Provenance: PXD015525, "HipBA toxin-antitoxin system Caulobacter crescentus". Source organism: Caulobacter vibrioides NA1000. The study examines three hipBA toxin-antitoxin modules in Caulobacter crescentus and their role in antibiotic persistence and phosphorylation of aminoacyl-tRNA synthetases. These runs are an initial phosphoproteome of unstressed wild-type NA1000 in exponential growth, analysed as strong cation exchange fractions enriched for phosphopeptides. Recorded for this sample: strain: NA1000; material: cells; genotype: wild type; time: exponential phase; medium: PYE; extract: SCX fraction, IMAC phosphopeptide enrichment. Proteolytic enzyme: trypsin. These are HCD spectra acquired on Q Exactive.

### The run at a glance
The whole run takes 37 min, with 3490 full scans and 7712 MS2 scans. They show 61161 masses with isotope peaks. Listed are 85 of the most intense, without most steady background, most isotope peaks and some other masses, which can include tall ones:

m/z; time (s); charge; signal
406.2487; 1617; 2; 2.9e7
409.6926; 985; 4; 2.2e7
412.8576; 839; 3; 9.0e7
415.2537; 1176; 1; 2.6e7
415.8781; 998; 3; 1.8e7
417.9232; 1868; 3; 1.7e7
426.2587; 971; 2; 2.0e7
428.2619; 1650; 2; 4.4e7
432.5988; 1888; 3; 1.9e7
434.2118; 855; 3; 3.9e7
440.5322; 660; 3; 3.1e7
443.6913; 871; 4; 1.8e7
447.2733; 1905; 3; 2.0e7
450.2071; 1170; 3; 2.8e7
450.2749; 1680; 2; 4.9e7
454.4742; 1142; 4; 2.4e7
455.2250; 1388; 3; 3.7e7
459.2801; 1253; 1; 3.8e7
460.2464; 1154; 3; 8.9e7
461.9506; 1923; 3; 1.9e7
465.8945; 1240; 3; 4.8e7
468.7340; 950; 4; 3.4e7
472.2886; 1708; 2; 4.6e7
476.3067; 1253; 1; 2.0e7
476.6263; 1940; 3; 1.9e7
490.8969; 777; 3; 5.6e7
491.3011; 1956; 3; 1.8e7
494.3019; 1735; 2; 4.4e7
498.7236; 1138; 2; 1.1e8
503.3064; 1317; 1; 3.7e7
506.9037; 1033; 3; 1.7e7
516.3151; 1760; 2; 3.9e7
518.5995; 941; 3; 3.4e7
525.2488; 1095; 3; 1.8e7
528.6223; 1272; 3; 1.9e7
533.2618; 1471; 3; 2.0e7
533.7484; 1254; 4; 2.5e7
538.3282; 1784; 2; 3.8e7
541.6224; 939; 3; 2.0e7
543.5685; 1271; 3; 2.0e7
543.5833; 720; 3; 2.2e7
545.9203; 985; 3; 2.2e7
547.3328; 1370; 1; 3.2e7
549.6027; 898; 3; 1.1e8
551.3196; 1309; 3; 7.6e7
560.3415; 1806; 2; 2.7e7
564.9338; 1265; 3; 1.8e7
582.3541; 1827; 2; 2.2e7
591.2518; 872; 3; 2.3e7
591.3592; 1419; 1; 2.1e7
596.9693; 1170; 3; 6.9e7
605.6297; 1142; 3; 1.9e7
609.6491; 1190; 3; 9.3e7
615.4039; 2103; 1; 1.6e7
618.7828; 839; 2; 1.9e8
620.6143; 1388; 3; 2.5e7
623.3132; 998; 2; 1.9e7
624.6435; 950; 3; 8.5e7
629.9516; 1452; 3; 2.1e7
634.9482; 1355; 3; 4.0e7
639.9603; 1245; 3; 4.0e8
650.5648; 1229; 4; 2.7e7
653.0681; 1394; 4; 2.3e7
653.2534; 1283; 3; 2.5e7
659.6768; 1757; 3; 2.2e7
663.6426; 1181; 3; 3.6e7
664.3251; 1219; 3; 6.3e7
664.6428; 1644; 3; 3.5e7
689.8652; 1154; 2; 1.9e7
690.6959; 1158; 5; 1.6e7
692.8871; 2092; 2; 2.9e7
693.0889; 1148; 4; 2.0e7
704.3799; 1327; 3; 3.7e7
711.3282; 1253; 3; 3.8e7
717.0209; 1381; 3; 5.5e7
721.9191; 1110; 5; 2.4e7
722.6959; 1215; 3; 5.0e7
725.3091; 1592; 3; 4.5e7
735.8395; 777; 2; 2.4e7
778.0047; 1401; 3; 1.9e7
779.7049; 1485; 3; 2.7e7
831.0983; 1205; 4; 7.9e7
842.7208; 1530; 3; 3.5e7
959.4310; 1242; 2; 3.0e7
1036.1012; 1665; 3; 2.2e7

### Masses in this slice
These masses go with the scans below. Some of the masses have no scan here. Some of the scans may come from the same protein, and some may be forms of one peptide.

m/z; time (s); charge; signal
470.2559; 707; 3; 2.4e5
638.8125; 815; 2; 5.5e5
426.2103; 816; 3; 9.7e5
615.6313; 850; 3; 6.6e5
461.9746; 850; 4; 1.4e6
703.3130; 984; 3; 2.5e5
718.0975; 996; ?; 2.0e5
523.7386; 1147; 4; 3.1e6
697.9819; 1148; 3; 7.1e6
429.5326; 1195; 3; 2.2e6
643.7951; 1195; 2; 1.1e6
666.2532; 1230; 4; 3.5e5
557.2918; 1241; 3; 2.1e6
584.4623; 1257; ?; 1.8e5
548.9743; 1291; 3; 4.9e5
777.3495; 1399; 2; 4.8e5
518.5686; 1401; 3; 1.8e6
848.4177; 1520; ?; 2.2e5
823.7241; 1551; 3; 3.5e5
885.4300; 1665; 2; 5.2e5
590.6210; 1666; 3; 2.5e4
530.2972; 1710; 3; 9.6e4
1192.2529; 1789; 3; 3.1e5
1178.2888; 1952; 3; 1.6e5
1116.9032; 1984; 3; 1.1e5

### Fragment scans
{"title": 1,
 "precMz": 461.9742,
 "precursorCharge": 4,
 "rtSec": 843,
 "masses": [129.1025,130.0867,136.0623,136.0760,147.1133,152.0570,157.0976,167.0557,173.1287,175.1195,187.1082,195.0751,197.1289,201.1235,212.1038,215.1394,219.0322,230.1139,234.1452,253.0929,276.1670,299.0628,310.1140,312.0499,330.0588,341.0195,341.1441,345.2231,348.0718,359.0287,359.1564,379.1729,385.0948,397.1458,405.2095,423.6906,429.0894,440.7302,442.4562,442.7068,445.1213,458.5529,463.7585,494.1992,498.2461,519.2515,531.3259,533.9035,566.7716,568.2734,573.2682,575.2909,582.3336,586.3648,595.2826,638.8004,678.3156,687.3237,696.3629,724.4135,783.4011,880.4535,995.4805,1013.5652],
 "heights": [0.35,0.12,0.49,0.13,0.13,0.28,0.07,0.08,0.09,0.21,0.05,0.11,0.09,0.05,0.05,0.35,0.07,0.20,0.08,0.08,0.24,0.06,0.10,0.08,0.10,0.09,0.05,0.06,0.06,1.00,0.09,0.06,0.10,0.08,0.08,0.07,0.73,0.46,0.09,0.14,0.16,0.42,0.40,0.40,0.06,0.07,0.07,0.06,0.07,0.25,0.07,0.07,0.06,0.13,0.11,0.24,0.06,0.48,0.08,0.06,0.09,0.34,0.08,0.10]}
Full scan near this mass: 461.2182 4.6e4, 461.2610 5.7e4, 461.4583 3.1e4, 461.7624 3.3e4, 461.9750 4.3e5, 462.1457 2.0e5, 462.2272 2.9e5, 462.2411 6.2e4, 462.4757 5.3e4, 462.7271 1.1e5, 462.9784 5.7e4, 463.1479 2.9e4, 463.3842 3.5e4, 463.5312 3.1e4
Proposed peptide: TQEIPSGHDPSKYETR
Posterior probability: 99%
Source protein: Protease II PtrB (ptrB, A0A0H3C724)
Labelled peaks: y1 at 175.12 | y2 at 276.17 | y3 at 405.21 | y4 at 568.27 | y5 at 696.36 | y6 at 783.40 | y7 at 880.45 | y7++ at 440.73 | y8 at 995.48 | y8++ at 498.25 | y9++ at 566.77 | y10++ at 595.28 | y11++ at 638.80 | y12++ at 687.32 | y12+++ at 458.55 | b2 at 230.11 | b3 at 359.16 | y12-H2O++ at 678.32 | b2-H2O at 212.10 | b3-H2O at 341.14 | internal GHD at 310.11 | internal PSGH at 379.17 | internal SGHD at 397.15 | internal PSGHD at 494.20 | Imm-Y at 136.08

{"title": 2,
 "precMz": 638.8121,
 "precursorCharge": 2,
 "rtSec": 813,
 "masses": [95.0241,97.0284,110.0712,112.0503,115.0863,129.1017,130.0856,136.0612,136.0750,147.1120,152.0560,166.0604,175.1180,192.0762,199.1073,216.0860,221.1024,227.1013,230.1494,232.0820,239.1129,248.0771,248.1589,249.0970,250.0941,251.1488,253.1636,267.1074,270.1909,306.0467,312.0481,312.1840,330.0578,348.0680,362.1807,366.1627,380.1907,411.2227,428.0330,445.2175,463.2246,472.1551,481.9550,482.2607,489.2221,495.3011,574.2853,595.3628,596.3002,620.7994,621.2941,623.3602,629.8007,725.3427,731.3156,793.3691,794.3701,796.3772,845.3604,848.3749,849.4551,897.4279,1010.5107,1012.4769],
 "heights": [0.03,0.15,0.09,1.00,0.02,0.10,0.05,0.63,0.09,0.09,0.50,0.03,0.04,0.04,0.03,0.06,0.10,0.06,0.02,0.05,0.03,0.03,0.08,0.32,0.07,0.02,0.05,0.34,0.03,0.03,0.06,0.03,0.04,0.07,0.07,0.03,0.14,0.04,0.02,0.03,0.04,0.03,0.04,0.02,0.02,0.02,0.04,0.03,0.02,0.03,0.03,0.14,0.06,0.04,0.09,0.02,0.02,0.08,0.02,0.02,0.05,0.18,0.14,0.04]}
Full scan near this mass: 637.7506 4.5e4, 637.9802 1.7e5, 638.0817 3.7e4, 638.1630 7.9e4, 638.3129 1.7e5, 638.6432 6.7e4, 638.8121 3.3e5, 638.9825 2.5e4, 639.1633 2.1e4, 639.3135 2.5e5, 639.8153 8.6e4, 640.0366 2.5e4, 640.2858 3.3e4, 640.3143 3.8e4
Proposed peptide: EHLTAENAYTK
Posterior probability: 99%
Source protein: Protease II PtrB (ptrB, A0A0H3C724)
Labelled peaks: y1 at 147.11 | y2 at 248.16 | y3 at 411.22 | y4 at 482.26 | y5 at 596.30 | y6 at 725.34 | y7 at 796.38 | y8 at 897.43 | y9 at 1010.51 | y10++ at 574.29 | b2 at 267.11 | b3 at 380.19 | y1-H2O at 129.10 | y1-NH3 at 130.09 | y2-H2O at 230.15 | b2-H2O at 249.10 | b3-H2O at 362.18 | b4-H2O at 463.22 | a2 at 239.11 | precursor-H2O++ at 629.80 | Imm-H at 110.07 | Imm-Y at 136.08

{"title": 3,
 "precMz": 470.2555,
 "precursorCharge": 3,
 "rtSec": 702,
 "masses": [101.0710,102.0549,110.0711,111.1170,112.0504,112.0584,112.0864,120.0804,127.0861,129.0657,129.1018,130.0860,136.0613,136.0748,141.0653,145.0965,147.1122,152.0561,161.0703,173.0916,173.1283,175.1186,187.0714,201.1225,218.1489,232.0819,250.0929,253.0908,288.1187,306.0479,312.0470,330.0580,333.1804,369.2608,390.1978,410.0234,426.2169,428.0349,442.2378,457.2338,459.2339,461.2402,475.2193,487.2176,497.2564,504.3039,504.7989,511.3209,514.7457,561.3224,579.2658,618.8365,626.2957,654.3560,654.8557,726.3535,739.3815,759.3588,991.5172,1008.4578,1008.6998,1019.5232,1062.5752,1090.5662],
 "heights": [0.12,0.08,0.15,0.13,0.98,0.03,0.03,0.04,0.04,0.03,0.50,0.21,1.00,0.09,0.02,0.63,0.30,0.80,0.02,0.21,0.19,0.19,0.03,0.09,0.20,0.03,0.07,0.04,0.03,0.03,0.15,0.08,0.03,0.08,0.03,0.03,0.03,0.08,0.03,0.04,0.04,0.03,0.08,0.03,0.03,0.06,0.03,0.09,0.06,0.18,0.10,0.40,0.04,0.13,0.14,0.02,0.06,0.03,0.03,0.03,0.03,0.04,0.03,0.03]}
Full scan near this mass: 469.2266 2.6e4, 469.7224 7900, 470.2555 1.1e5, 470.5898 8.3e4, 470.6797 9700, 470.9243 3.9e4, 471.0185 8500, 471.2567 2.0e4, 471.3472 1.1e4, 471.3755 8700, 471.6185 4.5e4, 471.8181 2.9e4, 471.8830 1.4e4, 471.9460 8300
Proposed peptide: TADNAARPTPPVAK
Posterior probability: 99%
Source protein: Protease II PtrB (ptrB, A0A0H3C724)
Labelled peaks: y1 at 147.11 | y2 at 218.15 | y5 at 511.32 | y10++ at 504.30 | y11++ at 561.32 | y12++ at 618.84 | y13++ at 654.36 | b2 at 173.09 | b3 at 288.12 | y1-H2O at 129.10 | y1-NH3 at 130.09 | y2-NH3 at 201.12 | a2 at 145.10 | Imm-R-NH3 at 112.09 | y13++ isotope at 654.86

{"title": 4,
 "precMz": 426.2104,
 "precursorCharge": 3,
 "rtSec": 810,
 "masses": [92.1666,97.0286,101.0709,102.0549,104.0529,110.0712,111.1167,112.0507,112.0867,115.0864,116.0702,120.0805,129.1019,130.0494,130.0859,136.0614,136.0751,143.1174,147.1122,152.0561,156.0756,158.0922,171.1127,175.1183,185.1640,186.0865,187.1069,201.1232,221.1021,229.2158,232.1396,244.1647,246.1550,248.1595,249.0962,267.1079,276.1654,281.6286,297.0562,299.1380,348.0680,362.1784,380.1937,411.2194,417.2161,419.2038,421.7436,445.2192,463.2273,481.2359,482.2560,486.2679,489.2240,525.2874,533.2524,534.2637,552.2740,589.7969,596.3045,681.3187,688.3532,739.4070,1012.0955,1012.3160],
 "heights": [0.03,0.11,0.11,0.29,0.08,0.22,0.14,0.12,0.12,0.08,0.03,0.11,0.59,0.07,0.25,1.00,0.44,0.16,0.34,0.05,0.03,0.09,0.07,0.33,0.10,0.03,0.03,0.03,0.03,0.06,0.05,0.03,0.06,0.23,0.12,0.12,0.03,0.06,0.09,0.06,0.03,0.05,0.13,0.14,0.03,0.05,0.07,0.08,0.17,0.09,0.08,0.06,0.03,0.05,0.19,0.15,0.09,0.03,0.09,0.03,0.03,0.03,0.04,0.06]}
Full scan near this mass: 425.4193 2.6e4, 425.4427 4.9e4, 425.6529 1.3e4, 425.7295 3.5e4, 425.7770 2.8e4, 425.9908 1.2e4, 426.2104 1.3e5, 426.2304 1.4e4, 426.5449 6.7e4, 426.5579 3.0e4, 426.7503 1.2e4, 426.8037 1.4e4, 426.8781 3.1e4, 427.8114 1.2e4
Same neutral mass as scan 2, in a different charge state and at about the same time. Recurring here: scan 2's b2, b3, y1, y2, y3, y4 and y5.
Proposed peptide: EHLTAENAYTK
Posterior probability: 99%
Source protein: Protease II PtrB (ptrB, A0A0H3C724)
Labelled peaks: y1 at 147.11 | y2 at 248.16 | y3 at 411.22 | y4 at 482.26 | y5 at 596.30 | b2 at 267.11 | b3 at 380.19 | b4 at 481.24 | b5 at 552.27 | b6 at 681.32 | y1-H2O at 129.10 | y1-NH3 at 130.09 | y2-NH3++ at 116.07 | b2-H2O at 249.10 | b3-H2O at 362.18 | b4-H2O at 463.23 | b5-H2O at 534.26 | a1 at 102.05 | Imm-H at 110.07 | Imm-Y at 136.08

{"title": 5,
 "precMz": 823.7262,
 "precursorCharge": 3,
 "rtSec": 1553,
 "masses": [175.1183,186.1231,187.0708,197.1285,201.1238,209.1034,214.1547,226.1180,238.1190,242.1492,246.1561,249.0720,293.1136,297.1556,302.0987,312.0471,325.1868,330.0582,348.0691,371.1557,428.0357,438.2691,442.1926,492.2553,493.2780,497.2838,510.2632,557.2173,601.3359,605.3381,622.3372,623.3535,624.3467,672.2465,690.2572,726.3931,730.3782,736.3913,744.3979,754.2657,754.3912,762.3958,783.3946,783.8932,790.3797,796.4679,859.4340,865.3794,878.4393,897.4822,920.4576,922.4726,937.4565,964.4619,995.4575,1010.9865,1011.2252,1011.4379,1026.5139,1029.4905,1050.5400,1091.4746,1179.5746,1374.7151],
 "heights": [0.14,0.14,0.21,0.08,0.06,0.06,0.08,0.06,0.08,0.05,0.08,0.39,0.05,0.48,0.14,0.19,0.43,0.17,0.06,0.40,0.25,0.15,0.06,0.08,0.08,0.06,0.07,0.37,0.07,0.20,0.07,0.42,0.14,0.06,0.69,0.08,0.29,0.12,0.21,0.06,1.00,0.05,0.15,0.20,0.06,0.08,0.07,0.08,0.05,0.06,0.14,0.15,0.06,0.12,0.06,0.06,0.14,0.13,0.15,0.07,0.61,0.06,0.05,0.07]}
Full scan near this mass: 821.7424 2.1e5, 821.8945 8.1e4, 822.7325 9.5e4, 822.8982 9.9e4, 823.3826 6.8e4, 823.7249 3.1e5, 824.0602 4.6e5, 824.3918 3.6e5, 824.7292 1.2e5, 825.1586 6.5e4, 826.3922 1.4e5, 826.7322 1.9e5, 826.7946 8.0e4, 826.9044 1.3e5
Proposed peptide: HAISTIMPAQPVQLYEPSADADD
Posterior probability: 90%
Source protein: RNA-binding protein Hfq (hfq, B8GW92)
Labelled peaks: y2 at 249.07 | y7 at 690.26 | b2 at 209.10 | b5 at 510.26 | b6 at 623.35 | b7 at 754.39 | b9 at 922.47 | b10 at 1050.54 | b13 at 1374.72 | b14++ at 744.40 | y3-H2O at 302.10 | y7-H2O at 672.25 | b5-H2O at 492.26 | b6-H2O at 605.34 | b7-H2O at 736.39 | a7 at 726.39 | internal AD at 187.07 | internal PV at 197.13 | internal IS at 201.12 | internal QL-CO at 214.15 | internal QP at 226.12 | internal QL at 242.15 | internal YE at 293.11 | internal PAQ at 297.16 | internal QPV at 325.19 | internal PSAD at 371.16 | internal PVQL at 438.27 | internal PSADA at 442.19 | internal PAQPV at 493.28 | internal PSADAD at 557.22 | internal PVQLY at 601.34 | internal PVQLYE at 730.38

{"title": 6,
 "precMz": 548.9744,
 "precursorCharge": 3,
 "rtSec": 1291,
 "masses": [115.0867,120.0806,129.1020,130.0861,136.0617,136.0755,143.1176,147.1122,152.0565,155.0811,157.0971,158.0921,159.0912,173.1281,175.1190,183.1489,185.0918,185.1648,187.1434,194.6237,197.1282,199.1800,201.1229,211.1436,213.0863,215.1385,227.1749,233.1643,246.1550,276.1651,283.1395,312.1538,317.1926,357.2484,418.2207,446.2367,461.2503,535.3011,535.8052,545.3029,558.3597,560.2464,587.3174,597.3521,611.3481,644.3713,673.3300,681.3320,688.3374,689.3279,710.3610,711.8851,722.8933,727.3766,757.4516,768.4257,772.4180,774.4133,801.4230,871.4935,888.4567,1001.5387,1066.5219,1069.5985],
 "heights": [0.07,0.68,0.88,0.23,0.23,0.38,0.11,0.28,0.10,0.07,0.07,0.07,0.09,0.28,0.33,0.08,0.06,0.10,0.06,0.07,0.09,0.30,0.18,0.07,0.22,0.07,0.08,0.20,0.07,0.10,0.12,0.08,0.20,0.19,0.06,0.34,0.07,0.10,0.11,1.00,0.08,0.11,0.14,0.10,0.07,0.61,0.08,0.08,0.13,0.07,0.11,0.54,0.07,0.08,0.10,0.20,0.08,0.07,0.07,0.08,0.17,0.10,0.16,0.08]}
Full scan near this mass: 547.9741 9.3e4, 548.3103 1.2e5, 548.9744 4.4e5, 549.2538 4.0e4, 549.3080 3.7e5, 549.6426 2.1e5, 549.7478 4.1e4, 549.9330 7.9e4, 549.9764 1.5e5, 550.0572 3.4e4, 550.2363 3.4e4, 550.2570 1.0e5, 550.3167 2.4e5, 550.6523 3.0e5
Proposed peptide: SLKPGQYNLVVEAAR
Posterior probability: 99%
Source protein: Periplasmic protein (CCNA_03156, A0A0H3CCI1)
Labelled peaks: y1 at 175.12 | y2 at 246.16 | y3 at 317.19 | y4 at 446.24 | y5 at 545.30 | y6 at 644.37 | y7 at 757.45 | y8 at 871.49 | y13++ at 722.89 | b2 at 201.12 | b6 at 611.35 | b7 at 774.41 | b8 at 888.46 | b9 at 1001.54 | y1-NH3 at 158.09 | a2 at 173.13 | internal PGQ at 283.14 | internal PGQYN at 560.25 | internal PGQYNL at 673.33 | Imm-Y at 136.08

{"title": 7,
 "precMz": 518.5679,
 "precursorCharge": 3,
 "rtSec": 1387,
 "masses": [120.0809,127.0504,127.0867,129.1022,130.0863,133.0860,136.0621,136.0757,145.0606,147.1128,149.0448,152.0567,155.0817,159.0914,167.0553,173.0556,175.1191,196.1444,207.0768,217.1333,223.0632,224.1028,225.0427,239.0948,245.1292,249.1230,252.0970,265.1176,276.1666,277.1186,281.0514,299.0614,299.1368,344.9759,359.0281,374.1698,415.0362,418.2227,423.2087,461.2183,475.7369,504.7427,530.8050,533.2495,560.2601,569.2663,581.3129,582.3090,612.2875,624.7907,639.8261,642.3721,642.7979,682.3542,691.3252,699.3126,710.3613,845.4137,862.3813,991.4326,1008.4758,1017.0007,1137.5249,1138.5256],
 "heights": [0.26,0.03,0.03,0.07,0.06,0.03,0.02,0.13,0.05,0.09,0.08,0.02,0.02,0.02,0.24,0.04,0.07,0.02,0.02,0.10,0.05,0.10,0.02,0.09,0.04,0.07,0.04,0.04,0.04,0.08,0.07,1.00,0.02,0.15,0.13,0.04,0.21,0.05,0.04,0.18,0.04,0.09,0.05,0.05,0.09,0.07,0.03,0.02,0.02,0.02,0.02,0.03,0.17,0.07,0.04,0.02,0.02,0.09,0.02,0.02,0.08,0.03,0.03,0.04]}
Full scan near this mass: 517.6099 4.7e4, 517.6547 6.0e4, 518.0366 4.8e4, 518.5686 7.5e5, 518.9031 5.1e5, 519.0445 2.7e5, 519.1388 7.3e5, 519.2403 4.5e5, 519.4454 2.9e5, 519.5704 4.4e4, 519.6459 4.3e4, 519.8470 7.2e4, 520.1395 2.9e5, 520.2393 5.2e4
Proposed peptide: DGPFEYYTRYDK
Posterior probability: 99%
Source protein: Protease II PtrB (ptrB, A0A0H3C724)
Labelled peaks: y1 at 147.11 | y5 at 682.35 | y6 at 845.41 | y6++ at 423.21 | y7 at 1008.48 | y7++ at 504.74 | y8 at 1137.52 | y8++ at 569.27 | y9++ at 642.80 | y10++ at 691.33 | y10+++ at 461.22 | b2 at 173.06 | y1-H2O at 129.10 | y1-NH3 at 130.09 | y8-H2O++ at 560.26 | b3-H2O at 252.10 | a2 at 145.06 | internal PFE at 374.17 | Imm-F at 120.08 | Imm-Y at 136.08 | y8 isotope at 1138.53

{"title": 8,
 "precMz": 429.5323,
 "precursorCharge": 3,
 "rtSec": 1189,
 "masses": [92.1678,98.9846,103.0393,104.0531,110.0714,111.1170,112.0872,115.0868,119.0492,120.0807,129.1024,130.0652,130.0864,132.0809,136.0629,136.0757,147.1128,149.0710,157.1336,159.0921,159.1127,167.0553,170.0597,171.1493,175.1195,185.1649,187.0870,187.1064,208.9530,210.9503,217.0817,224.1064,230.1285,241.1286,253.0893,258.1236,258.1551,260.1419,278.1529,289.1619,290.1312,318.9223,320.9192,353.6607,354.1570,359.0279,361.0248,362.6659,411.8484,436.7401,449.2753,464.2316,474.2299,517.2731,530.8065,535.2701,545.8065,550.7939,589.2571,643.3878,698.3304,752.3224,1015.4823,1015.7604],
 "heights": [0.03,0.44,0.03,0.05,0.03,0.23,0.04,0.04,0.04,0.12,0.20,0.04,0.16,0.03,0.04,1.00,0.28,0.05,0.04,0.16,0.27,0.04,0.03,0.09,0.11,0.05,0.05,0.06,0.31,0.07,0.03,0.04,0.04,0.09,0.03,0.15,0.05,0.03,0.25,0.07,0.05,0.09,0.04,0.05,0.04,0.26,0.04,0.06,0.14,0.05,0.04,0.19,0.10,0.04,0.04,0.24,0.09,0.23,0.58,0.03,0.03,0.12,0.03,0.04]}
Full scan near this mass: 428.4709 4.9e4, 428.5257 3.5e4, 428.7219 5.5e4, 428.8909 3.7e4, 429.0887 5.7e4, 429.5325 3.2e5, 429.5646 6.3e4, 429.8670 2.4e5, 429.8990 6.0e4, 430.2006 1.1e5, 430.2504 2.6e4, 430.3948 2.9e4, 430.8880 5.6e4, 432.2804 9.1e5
Proposed peptide: TRTDDYAWMK
Posterior probability: 99%
Source protein: Protease II PtrB (ptrB, A0A0H3C724)
Labelled peaks: y1 at 147.11 | y2 at 278.15 | y3 at 464.23 | y4 at 535.27 | y5 at 698.33 | b2 at 258.16 | b4 at 474.23 | b5 at 589.26 | b6 at 752.32 | y1-H2O at 129.10 | y1-NH3 at 130.09 | y2-H2O at 260.14 | y3-NH3++ at 224.11 | b2-NH3 at 241.13 | internal TD at 217.08 | internal AW-CO at 230.13 | internal AW at 258.12 | Imm-M at 104.05 | Imm-R-NH3 at 112.09 | Imm-Y at 136.08 | Imm-W at 159.09

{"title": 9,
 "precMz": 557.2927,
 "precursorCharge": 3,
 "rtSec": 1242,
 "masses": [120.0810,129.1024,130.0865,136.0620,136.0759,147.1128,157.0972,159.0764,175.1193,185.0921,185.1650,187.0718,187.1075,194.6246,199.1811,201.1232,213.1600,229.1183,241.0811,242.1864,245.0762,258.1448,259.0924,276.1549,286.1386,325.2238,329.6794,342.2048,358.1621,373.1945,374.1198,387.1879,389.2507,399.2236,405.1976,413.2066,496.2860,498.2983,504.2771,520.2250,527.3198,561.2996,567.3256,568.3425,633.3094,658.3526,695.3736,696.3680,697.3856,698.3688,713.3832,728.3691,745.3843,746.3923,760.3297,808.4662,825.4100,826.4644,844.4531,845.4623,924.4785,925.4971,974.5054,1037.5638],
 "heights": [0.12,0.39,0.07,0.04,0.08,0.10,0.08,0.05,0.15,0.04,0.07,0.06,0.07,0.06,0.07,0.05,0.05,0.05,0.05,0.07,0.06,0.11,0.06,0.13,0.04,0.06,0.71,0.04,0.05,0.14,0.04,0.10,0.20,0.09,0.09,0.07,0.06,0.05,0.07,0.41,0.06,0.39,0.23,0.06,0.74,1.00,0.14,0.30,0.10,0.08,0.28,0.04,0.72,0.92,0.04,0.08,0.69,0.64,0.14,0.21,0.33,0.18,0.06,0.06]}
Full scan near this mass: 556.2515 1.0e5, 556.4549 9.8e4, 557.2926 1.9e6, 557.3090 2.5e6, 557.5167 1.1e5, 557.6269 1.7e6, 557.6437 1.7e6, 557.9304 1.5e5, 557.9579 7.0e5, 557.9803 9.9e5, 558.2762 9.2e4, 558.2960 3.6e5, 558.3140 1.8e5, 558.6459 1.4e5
Proposed peptide: KPVGGGAEEVLLDEEK
Posterior probability: 99%
Source protein: Protease II PtrB (ptrB, A0A0H3C724)
Labelled peaks: y1 at 147.11 | y2 at 276.15 | y3 at 405.20 | y4 at 520.23 | y5 at 633.31 | y6 at 746.39 | y7 at 845.46 | y8 at 974.51 | b3 at 325.22 | b6 at 496.29 | b7 at 567.33 | b8 at 696.37 | b9 at 825.41 | b9++ at 413.21 | b10 at 924.48 | b11 at 1037.56 | y1-H2O at 129.10 | y1-NH3 at 130.09 | y2-H2O at 258.14 | y3-H2O at 387.19 | internal VG at 157.10 | internal VL-CO at 185.17 | internal EV-CO at 201.12 | internal VL at 213.16 | internal EV at 229.12 | internal EE-H2O at 241.08 | internal DE at 245.08 | internal EE at 259.09 | internal EVL at 342.20 | internal EEV at 358.16 | internal DEE at 374.12
Probable co-eluting peptide: GELKPSTLVSPGDTIR/3 at m/z 557.31, with y1 at 175.12 | b2 at 187.07 | y3 at 389.25 | y4 at 504.28 | y5 at 561.30 | y6 at 658.35 | b7 at 713.38 | y7 at 745.38 | b8 at 826.46 | y8 at 844.45

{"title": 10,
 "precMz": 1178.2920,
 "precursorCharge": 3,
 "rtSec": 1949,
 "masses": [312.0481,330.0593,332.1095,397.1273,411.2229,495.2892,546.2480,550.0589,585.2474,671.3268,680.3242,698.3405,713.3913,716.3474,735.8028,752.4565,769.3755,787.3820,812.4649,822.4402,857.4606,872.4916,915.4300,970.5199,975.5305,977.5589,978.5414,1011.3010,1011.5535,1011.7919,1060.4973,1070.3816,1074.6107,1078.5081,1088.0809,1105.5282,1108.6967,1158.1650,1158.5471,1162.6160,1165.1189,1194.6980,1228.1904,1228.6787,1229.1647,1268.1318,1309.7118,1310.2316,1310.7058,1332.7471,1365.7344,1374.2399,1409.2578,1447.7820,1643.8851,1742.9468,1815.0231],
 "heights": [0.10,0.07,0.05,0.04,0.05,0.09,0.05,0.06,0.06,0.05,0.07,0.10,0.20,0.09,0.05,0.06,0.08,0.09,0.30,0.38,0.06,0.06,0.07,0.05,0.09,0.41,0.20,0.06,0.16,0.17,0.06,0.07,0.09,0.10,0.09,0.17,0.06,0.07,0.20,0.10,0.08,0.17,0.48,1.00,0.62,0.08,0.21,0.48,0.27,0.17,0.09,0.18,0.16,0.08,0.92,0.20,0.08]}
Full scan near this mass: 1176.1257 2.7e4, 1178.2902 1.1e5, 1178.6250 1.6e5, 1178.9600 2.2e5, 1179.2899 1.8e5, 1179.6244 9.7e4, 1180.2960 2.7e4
Proposed peptide: GLSDETLAQYPLAGGVFAVPVDVAGQPQHEVRLV
Posterior probability: 90%
Source protein: D-xylonolactone lactonase (xylC, Q9A9Z1)
Labelled peaks: y8 at 977.56 | y10 at 1162.62 | y12 at 1332.75 | y13 at 1447.78 | y15 at 1643.89 | y15++ at 822.44 | y16 at 1742.95 | y24++ at 1228.19 | y25++ at 1309.71 | y27++ at 1409.26 | b7 at 716.35 | b8 at 787.38 | b9 at 915.43 | b10 at 1078.51 | b6-H2O at 585.25 | b7-H2O at 698.34 | b8-H2O at 769.38 | b10-H2O at 1060.50 | b11-NH3 at 1158.55 | internal SDE at 332.11 | internal VPVD at 411.22

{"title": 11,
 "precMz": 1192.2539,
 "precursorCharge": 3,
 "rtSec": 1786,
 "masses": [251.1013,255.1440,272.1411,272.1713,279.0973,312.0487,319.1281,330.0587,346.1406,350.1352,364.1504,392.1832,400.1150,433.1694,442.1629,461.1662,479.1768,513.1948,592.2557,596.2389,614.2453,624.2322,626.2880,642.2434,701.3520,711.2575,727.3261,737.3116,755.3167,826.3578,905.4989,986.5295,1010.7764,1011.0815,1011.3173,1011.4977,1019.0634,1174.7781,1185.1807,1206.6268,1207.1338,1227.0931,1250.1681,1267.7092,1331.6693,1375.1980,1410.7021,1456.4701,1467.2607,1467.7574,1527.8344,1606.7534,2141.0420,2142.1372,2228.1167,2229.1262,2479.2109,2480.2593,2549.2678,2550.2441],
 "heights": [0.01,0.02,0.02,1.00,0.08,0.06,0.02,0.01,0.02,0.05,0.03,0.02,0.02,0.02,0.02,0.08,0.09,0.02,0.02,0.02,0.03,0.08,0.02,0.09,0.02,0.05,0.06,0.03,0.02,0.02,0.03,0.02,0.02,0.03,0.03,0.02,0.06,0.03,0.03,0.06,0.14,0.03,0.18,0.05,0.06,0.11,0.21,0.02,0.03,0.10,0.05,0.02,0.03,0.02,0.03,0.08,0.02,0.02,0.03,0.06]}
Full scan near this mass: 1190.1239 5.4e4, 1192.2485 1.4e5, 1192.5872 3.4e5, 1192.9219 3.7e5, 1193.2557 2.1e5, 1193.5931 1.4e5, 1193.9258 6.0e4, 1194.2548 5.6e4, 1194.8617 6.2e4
Proposed peptide: EAYDYIASYSPYDNIGPKPYPAILATGGLSDPR
Posterior probability: 90%
Source protein: Protease II PtrB (ptrB, A0A0H3C724)
Labelled peaks: y2 at 272.17 | y7 at 701.35 | y10 at 986.53 | y13 at 1267.71 | y15 at 1527.83 | y18++ at 905.50 | y20++ at 1019.06 | y23++ at 1206.63 | y24++ at 1250.17 | y25++ at 1331.67 | y26++ at 1375.20 | y27++ at 1410.70 | y28++ at 1467.26 | b3 at 364.15 | b4 at 479.18 | b5 at 642.24 | b6 at 755.32 | b7 at 826.36 | y2-NH3 at 255.14 | b3-H2O at 346.14 | b4-H2O at 461.17 | b5-H2O at 624.23 | b6-H2O at 737.31 | a5 at 614.25 | a6 at 727.33 | internal SY at 251.10 | internal YD at 279.10 | internal AYD at 350.14 | internal DYI at 392.18 | internal YDY at 442.16 | internal AYDY at 513.19 | y23++ isotope at 1207.13 | y28++ isotope at 1467.76

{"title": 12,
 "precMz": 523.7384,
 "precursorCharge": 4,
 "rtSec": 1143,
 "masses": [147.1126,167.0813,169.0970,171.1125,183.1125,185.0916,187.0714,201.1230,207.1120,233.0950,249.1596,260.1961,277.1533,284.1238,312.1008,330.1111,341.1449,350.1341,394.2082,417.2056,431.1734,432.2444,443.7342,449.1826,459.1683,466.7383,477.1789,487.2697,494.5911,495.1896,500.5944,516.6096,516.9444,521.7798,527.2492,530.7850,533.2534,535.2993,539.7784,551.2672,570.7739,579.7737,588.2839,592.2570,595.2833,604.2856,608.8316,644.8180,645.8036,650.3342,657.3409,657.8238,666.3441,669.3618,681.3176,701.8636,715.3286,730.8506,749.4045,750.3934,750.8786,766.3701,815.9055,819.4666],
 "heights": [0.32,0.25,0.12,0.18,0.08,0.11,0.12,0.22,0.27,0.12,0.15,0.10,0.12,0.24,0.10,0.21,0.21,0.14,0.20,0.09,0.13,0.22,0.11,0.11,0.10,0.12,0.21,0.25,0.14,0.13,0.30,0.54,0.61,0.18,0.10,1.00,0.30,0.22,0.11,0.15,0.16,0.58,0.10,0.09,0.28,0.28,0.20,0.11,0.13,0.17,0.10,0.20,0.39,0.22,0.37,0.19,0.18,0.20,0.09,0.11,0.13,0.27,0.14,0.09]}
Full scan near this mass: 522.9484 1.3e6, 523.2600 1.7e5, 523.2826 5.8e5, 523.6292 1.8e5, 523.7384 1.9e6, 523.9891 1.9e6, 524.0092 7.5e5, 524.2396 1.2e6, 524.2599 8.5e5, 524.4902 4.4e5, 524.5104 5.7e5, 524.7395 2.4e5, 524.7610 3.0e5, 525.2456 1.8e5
Proposed peptide: EMSFPADGVSGAT[Phospho]RAPGPHK
Posterior probability: 60%
Competing matches: EMSFPADGVS[Phospho]GATRAPGPHK (30%)
Source protein: Periplasmic protein (CCNA_03156, A0A0H3CCI1)
Labelled peaks for the leading candidate: y1 at 147.11 | y5 at 535.30 | y11++ at 579.77 | y13++ at 657.82 | y14++ at 715.33 | y16+++ at 533.25 | b4 at 495.19 | y10-H3PO4++ at 487.27 | y10-H2O++ at 527.25 | y11-H3PO4++ at 530.79 | y11-H2O++ at 570.77 | y13-H3PO4++ at 608.83 | y14-H3PO4++ at 666.34 | y15-H3PO4++ at 701.86 | y16-H3PO4++ at 750.39 | b3-H2O at 330.11 | b4-H2O at 477.18 | a2 at 233.10 | internal PAD at 284.12 | internal PADG at 341.14

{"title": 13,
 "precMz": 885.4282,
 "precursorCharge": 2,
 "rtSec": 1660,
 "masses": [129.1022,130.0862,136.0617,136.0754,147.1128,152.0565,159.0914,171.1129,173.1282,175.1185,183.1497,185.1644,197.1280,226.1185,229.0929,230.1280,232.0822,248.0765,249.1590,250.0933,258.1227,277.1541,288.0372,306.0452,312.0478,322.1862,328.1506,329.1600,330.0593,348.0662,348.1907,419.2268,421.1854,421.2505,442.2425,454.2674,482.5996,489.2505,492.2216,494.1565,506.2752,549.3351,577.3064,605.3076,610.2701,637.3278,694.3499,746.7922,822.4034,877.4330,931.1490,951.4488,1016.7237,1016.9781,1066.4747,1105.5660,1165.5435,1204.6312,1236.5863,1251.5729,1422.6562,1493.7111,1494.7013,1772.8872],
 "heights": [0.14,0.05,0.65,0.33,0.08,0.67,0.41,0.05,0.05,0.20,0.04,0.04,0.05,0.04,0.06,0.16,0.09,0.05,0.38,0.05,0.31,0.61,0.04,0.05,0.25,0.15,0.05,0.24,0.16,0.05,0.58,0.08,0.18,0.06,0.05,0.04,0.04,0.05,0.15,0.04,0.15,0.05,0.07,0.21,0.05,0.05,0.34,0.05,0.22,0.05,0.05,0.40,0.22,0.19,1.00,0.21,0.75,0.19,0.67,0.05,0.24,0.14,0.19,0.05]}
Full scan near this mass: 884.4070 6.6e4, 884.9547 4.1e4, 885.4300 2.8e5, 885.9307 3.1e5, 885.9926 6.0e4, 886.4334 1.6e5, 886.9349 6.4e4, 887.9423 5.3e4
Proposed peptide: LYAWAVDEQGSEVFR
Posterior probability: 99%
Source protein: Protease II PtrB (ptrB, A0A0H3C724)
Labelled peaks: y1 at 175.12 | y2 at 322.19 | y3 at 421.25 | y5 at 637.33 | y6 at 694.35 | y7 at 822.40 | y8 at 951.45 | y9 at 1066.47 | y10 at 1165.54 | y11 at 1236.59 | y12 at 1422.66 | b2 at 277.15 | b3 at 348.19 | b5 at 605.31 | a2 at 249.16 | internal AV at 171.11 | internal AW-CO at 230.13 | internal AW at 258.12 | internal AWA at 329.16 | internal YAW at 421.19 | internal YAWA at 492.22 | Imm-Y at 136.08 | Imm-W at 159.09

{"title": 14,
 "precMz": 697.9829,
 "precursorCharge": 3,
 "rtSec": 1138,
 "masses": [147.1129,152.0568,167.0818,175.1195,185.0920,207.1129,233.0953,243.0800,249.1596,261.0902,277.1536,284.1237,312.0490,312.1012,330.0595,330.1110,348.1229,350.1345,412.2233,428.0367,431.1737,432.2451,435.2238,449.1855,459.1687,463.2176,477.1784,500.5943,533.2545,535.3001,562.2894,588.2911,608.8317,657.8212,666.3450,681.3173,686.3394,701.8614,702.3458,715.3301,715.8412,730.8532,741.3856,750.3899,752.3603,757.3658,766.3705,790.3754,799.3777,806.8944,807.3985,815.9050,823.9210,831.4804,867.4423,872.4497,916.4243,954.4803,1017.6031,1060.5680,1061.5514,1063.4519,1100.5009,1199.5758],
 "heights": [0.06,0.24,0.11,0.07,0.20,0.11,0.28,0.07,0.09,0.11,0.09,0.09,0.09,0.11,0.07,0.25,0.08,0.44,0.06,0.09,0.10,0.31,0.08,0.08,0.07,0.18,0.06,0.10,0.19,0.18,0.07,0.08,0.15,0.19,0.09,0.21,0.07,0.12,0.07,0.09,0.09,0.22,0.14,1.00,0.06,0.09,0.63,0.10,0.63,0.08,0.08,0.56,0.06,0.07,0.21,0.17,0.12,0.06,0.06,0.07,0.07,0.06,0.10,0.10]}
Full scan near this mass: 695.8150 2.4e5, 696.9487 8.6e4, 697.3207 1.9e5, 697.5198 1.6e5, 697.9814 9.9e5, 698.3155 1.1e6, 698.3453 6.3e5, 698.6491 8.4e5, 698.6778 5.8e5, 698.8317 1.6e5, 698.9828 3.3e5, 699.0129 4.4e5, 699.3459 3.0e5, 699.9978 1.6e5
Proposed peptide: EMSFPADGVS[Phospho]GATRAPGPHK
Posterior probability: 85%
Competing matches: EMSFPADGVSGAT[Phospho]RAPGPHK (15%)
Source protein: Periplasmic protein (CCNA_03156, A0A0H3CCI1)
Labelled peaks for the leading candidate: y1 at 147.11 | y5 at 535.30 | y8++ at 432.25 | y13++ at 657.82 | y14++ at 715.33 | y16++ at 799.38 | y18++ at 916.42 | b2 at 261.09 | b3 at 348.12 | y11-H3PO4 at 1060.57 | y13-H3PO4++ at 608.83 | y14-H3PO4++ at 666.35 | y15-H3PO4++ at 701.86 | y16-H3PO4++ at 750.39 | y16-H2O++ at 790.38 | y17-H3PO4++ at 823.92 | y18-H3PO4++ at 867.44 | b2-H2O at 243.08 | b3-H2O at 330.11 | b4-H2O at 477.18 | a2 at 233.10 | internal PAD at 284.12

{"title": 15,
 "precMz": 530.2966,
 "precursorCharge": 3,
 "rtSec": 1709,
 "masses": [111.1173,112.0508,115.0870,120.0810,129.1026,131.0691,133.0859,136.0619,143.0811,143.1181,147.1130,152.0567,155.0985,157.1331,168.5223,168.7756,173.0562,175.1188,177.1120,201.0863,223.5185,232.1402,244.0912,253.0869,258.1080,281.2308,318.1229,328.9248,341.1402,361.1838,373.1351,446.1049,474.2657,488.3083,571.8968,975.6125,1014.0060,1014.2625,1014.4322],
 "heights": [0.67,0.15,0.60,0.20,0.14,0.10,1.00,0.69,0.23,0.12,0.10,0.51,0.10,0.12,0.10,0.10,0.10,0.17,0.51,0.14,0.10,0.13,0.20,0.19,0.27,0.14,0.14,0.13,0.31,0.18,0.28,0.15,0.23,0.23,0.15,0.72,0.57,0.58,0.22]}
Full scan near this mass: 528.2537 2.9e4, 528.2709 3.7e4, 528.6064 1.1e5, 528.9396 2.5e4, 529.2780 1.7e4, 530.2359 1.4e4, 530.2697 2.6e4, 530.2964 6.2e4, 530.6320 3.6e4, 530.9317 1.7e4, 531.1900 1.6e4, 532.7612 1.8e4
Proposed peptide: AADGAEVPIFVLMKK
Posterior probability: 90%
Source protein: Protease II PtrB (ptrB, A0A0H3C724)
Labelled peaks: y1 at 147.11 | y8 at 975.61 | y8++ at 488.31 | b2 at 143.08 | b3 at 258.11 | y1-H2O at 129.10 | a2 at 115.09 | internal ADG at 244.09 | internal DGAE at 373.14 | Imm-F at 120.08

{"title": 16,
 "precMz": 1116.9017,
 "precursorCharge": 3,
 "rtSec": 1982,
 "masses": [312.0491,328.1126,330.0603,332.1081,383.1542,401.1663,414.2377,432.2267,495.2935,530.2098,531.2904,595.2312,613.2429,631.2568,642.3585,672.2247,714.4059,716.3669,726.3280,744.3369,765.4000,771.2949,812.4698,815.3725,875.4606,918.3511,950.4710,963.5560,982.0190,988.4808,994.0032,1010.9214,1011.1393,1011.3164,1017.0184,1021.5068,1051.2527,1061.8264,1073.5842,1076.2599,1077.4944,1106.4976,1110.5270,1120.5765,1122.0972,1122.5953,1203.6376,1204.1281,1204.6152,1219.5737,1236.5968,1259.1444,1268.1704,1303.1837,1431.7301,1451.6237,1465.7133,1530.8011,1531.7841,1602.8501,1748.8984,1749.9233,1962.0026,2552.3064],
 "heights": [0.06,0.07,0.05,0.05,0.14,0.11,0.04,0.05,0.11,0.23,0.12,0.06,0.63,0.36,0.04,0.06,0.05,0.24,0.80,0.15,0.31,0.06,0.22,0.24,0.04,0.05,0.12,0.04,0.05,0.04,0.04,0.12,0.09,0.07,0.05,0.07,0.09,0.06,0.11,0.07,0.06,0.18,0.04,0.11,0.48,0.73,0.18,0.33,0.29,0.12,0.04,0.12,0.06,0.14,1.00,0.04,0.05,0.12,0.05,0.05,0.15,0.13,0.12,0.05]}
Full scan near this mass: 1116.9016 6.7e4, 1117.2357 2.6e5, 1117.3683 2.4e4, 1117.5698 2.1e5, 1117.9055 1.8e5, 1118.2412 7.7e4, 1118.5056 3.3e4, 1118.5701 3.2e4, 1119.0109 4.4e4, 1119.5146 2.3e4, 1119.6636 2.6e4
Proposed peptide: [Formyl]-GLSDETLAQYPLAGGVFAVPVDVAGQPQHEVR
Posterior probability: 90%
Source protein: D-xylonolactone lactonase (xylC, Q9A9Z1)
Labelled peaks: y6 at 765.40 | y8 at 950.47 | y9 at 1021.51 | y10 at 1120.58 | y13 at 1431.73 | y13++ at 716.37 | y14 at 1530.80 | y16 at 1748.90 | y19 at 1962.00 | y20++ at 1017.02 | y21++ at 1073.58 | y22++ at 1122.10 | y23++ at 1203.64 | y25++ at 1303.18 | b4 at 401.17 | b5 at 530.21 | b6 at 631.26 | b7 at 744.34 | b8 at 815.37 | b10 at 1106.50 | y7-H2O at 875.46 | y24-NH3++ at 1259.14 | b4-H2O at 383.15 | b6-H2O at 613.24 | b7-H2O at 726.33 | internal SDE at 332.11 | internal PLAGGV at 495.29 | y22++ isotope at 1122.60

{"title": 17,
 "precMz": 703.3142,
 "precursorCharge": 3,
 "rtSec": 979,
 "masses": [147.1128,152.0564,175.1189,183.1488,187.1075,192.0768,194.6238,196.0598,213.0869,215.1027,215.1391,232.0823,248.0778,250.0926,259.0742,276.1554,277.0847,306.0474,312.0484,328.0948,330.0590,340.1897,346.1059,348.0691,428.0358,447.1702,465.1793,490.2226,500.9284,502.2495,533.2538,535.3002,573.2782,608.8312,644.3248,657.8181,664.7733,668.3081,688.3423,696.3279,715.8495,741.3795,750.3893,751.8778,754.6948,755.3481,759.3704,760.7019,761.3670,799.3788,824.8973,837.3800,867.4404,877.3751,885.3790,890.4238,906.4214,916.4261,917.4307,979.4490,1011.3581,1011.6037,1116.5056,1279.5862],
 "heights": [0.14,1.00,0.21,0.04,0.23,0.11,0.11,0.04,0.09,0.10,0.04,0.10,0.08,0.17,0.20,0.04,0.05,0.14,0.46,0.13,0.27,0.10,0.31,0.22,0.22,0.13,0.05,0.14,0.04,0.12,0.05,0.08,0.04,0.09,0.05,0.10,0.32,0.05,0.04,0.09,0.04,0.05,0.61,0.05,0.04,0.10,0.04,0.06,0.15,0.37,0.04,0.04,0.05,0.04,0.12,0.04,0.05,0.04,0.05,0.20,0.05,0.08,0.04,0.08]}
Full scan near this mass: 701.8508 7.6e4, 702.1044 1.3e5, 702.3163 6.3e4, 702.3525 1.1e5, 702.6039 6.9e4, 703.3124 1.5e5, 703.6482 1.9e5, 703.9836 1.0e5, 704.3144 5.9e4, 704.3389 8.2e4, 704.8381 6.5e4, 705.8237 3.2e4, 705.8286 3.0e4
Proposed peptide: EM[Oxidation]SFPADGVS[Phospho]GATRAPGPHK
Posterior probability: 50%
Competing matches: EM[Oxidation]SFPADGVSGAT[Phospho]RAPGPHK (40%)
Source protein: Periplasmic protein (CCNA_03156, A0A0H3CCI1)
Labelled peaks for the leading candidate: y1 at 147.11 | y5 at 535.30 | y13++ at 657.82 | y16++ at 799.38 | y18++ at 916.43 | b2 at 277.08 | y13-H3PO4++ at 608.83 | y16-H3PO4++ at 750.39 | y18-H3PO4++ at 867.44 | b2-CH4SO at 213.09 | b2-H2O at 259.07 | b3-H2O at 346.11

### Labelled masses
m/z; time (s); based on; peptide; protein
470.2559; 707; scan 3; TADNAARPTPPVAK; ptrB
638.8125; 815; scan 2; EHLTAENAYTK; ptrB
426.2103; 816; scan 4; EHLTAENAYTK; ptrB
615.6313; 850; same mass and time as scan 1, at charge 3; TQEIPSGHDPSKYETR; ptrB
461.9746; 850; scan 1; TQEIPSGHDPSKYETR; ptrB
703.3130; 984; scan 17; EM[Oxidation]SFPADGVS[Phospho]GATRAPGPHK (site uncertain); Periplasmic protein (A0A0H3CCI1)
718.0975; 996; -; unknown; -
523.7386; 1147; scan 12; EMSFPADGVSGAT[Phospho]RAPGPHK (site uncertain); Periplasmic protein (A0A0H3CCI1)
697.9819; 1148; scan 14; EMSFPADGVS[Phospho]GATRAPGPHK (site uncertain); Periplasmic protein (A0A0H3CCI1)
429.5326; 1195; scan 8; TRTDDYAWMK; ptrB
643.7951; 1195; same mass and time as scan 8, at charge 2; TRTDDYAWMK; ptrB
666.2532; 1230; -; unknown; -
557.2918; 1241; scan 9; KPVGGGAEEVLLDEEK; ptrB
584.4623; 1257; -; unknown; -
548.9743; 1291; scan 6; SLKPGQYNLVVEAAR; Periplasmic protein (A0A0H3CCI1)
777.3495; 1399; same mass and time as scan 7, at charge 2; DGPFEYYTRYDK; ptrB
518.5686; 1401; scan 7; DGPFEYYTRYDK; ptrB
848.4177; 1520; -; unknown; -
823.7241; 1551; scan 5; HAISTIMPAQPVQLYEPSADADD; hfq
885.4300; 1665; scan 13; LYAWAVDEQGSEVFR; ptrB
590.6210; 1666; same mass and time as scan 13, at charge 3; LYAWAVDEQGSEVFR; ptrB
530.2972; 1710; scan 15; AADGAEVPIFVLMKK; ptrB
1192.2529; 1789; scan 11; EAYDYIASYSPYDNIGPKPYPAILATGGLSDPR; ptrB
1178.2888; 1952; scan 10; GLSDETLAQYPLAGGVFAVPVDVAGQPQHEVRLV; xylC
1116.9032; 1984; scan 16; [Formyl]-GLSDETLAQYPLAGGVFAVPVDVAGQPQHEVR; xylC

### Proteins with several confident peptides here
- Scans 1, 2, 3, 4, 7, 8, 9, 11, 13 and 15: 9 peptides of Protease II PtrB (ptrB, A0A0H3C724). These scans cover residues 31-44, 56-65, 85-95, 127-138, 148-163, 184-198, 448-463, 469-483 and 634-666 of its 730 residues.
- Scans 6, 12, 14 and 17: 2 peptides of Periplasmic protein (CCNA_03156, A0A0H3CCI1). These scans cover residues 89-108 and 120-134 of its 171 residues.
- Scans 10 and 16: 2 peptides of D-xylonolactone lactonase (xylC, Q9A9Z1). These scans cover residues 256-289 of its 289 residues.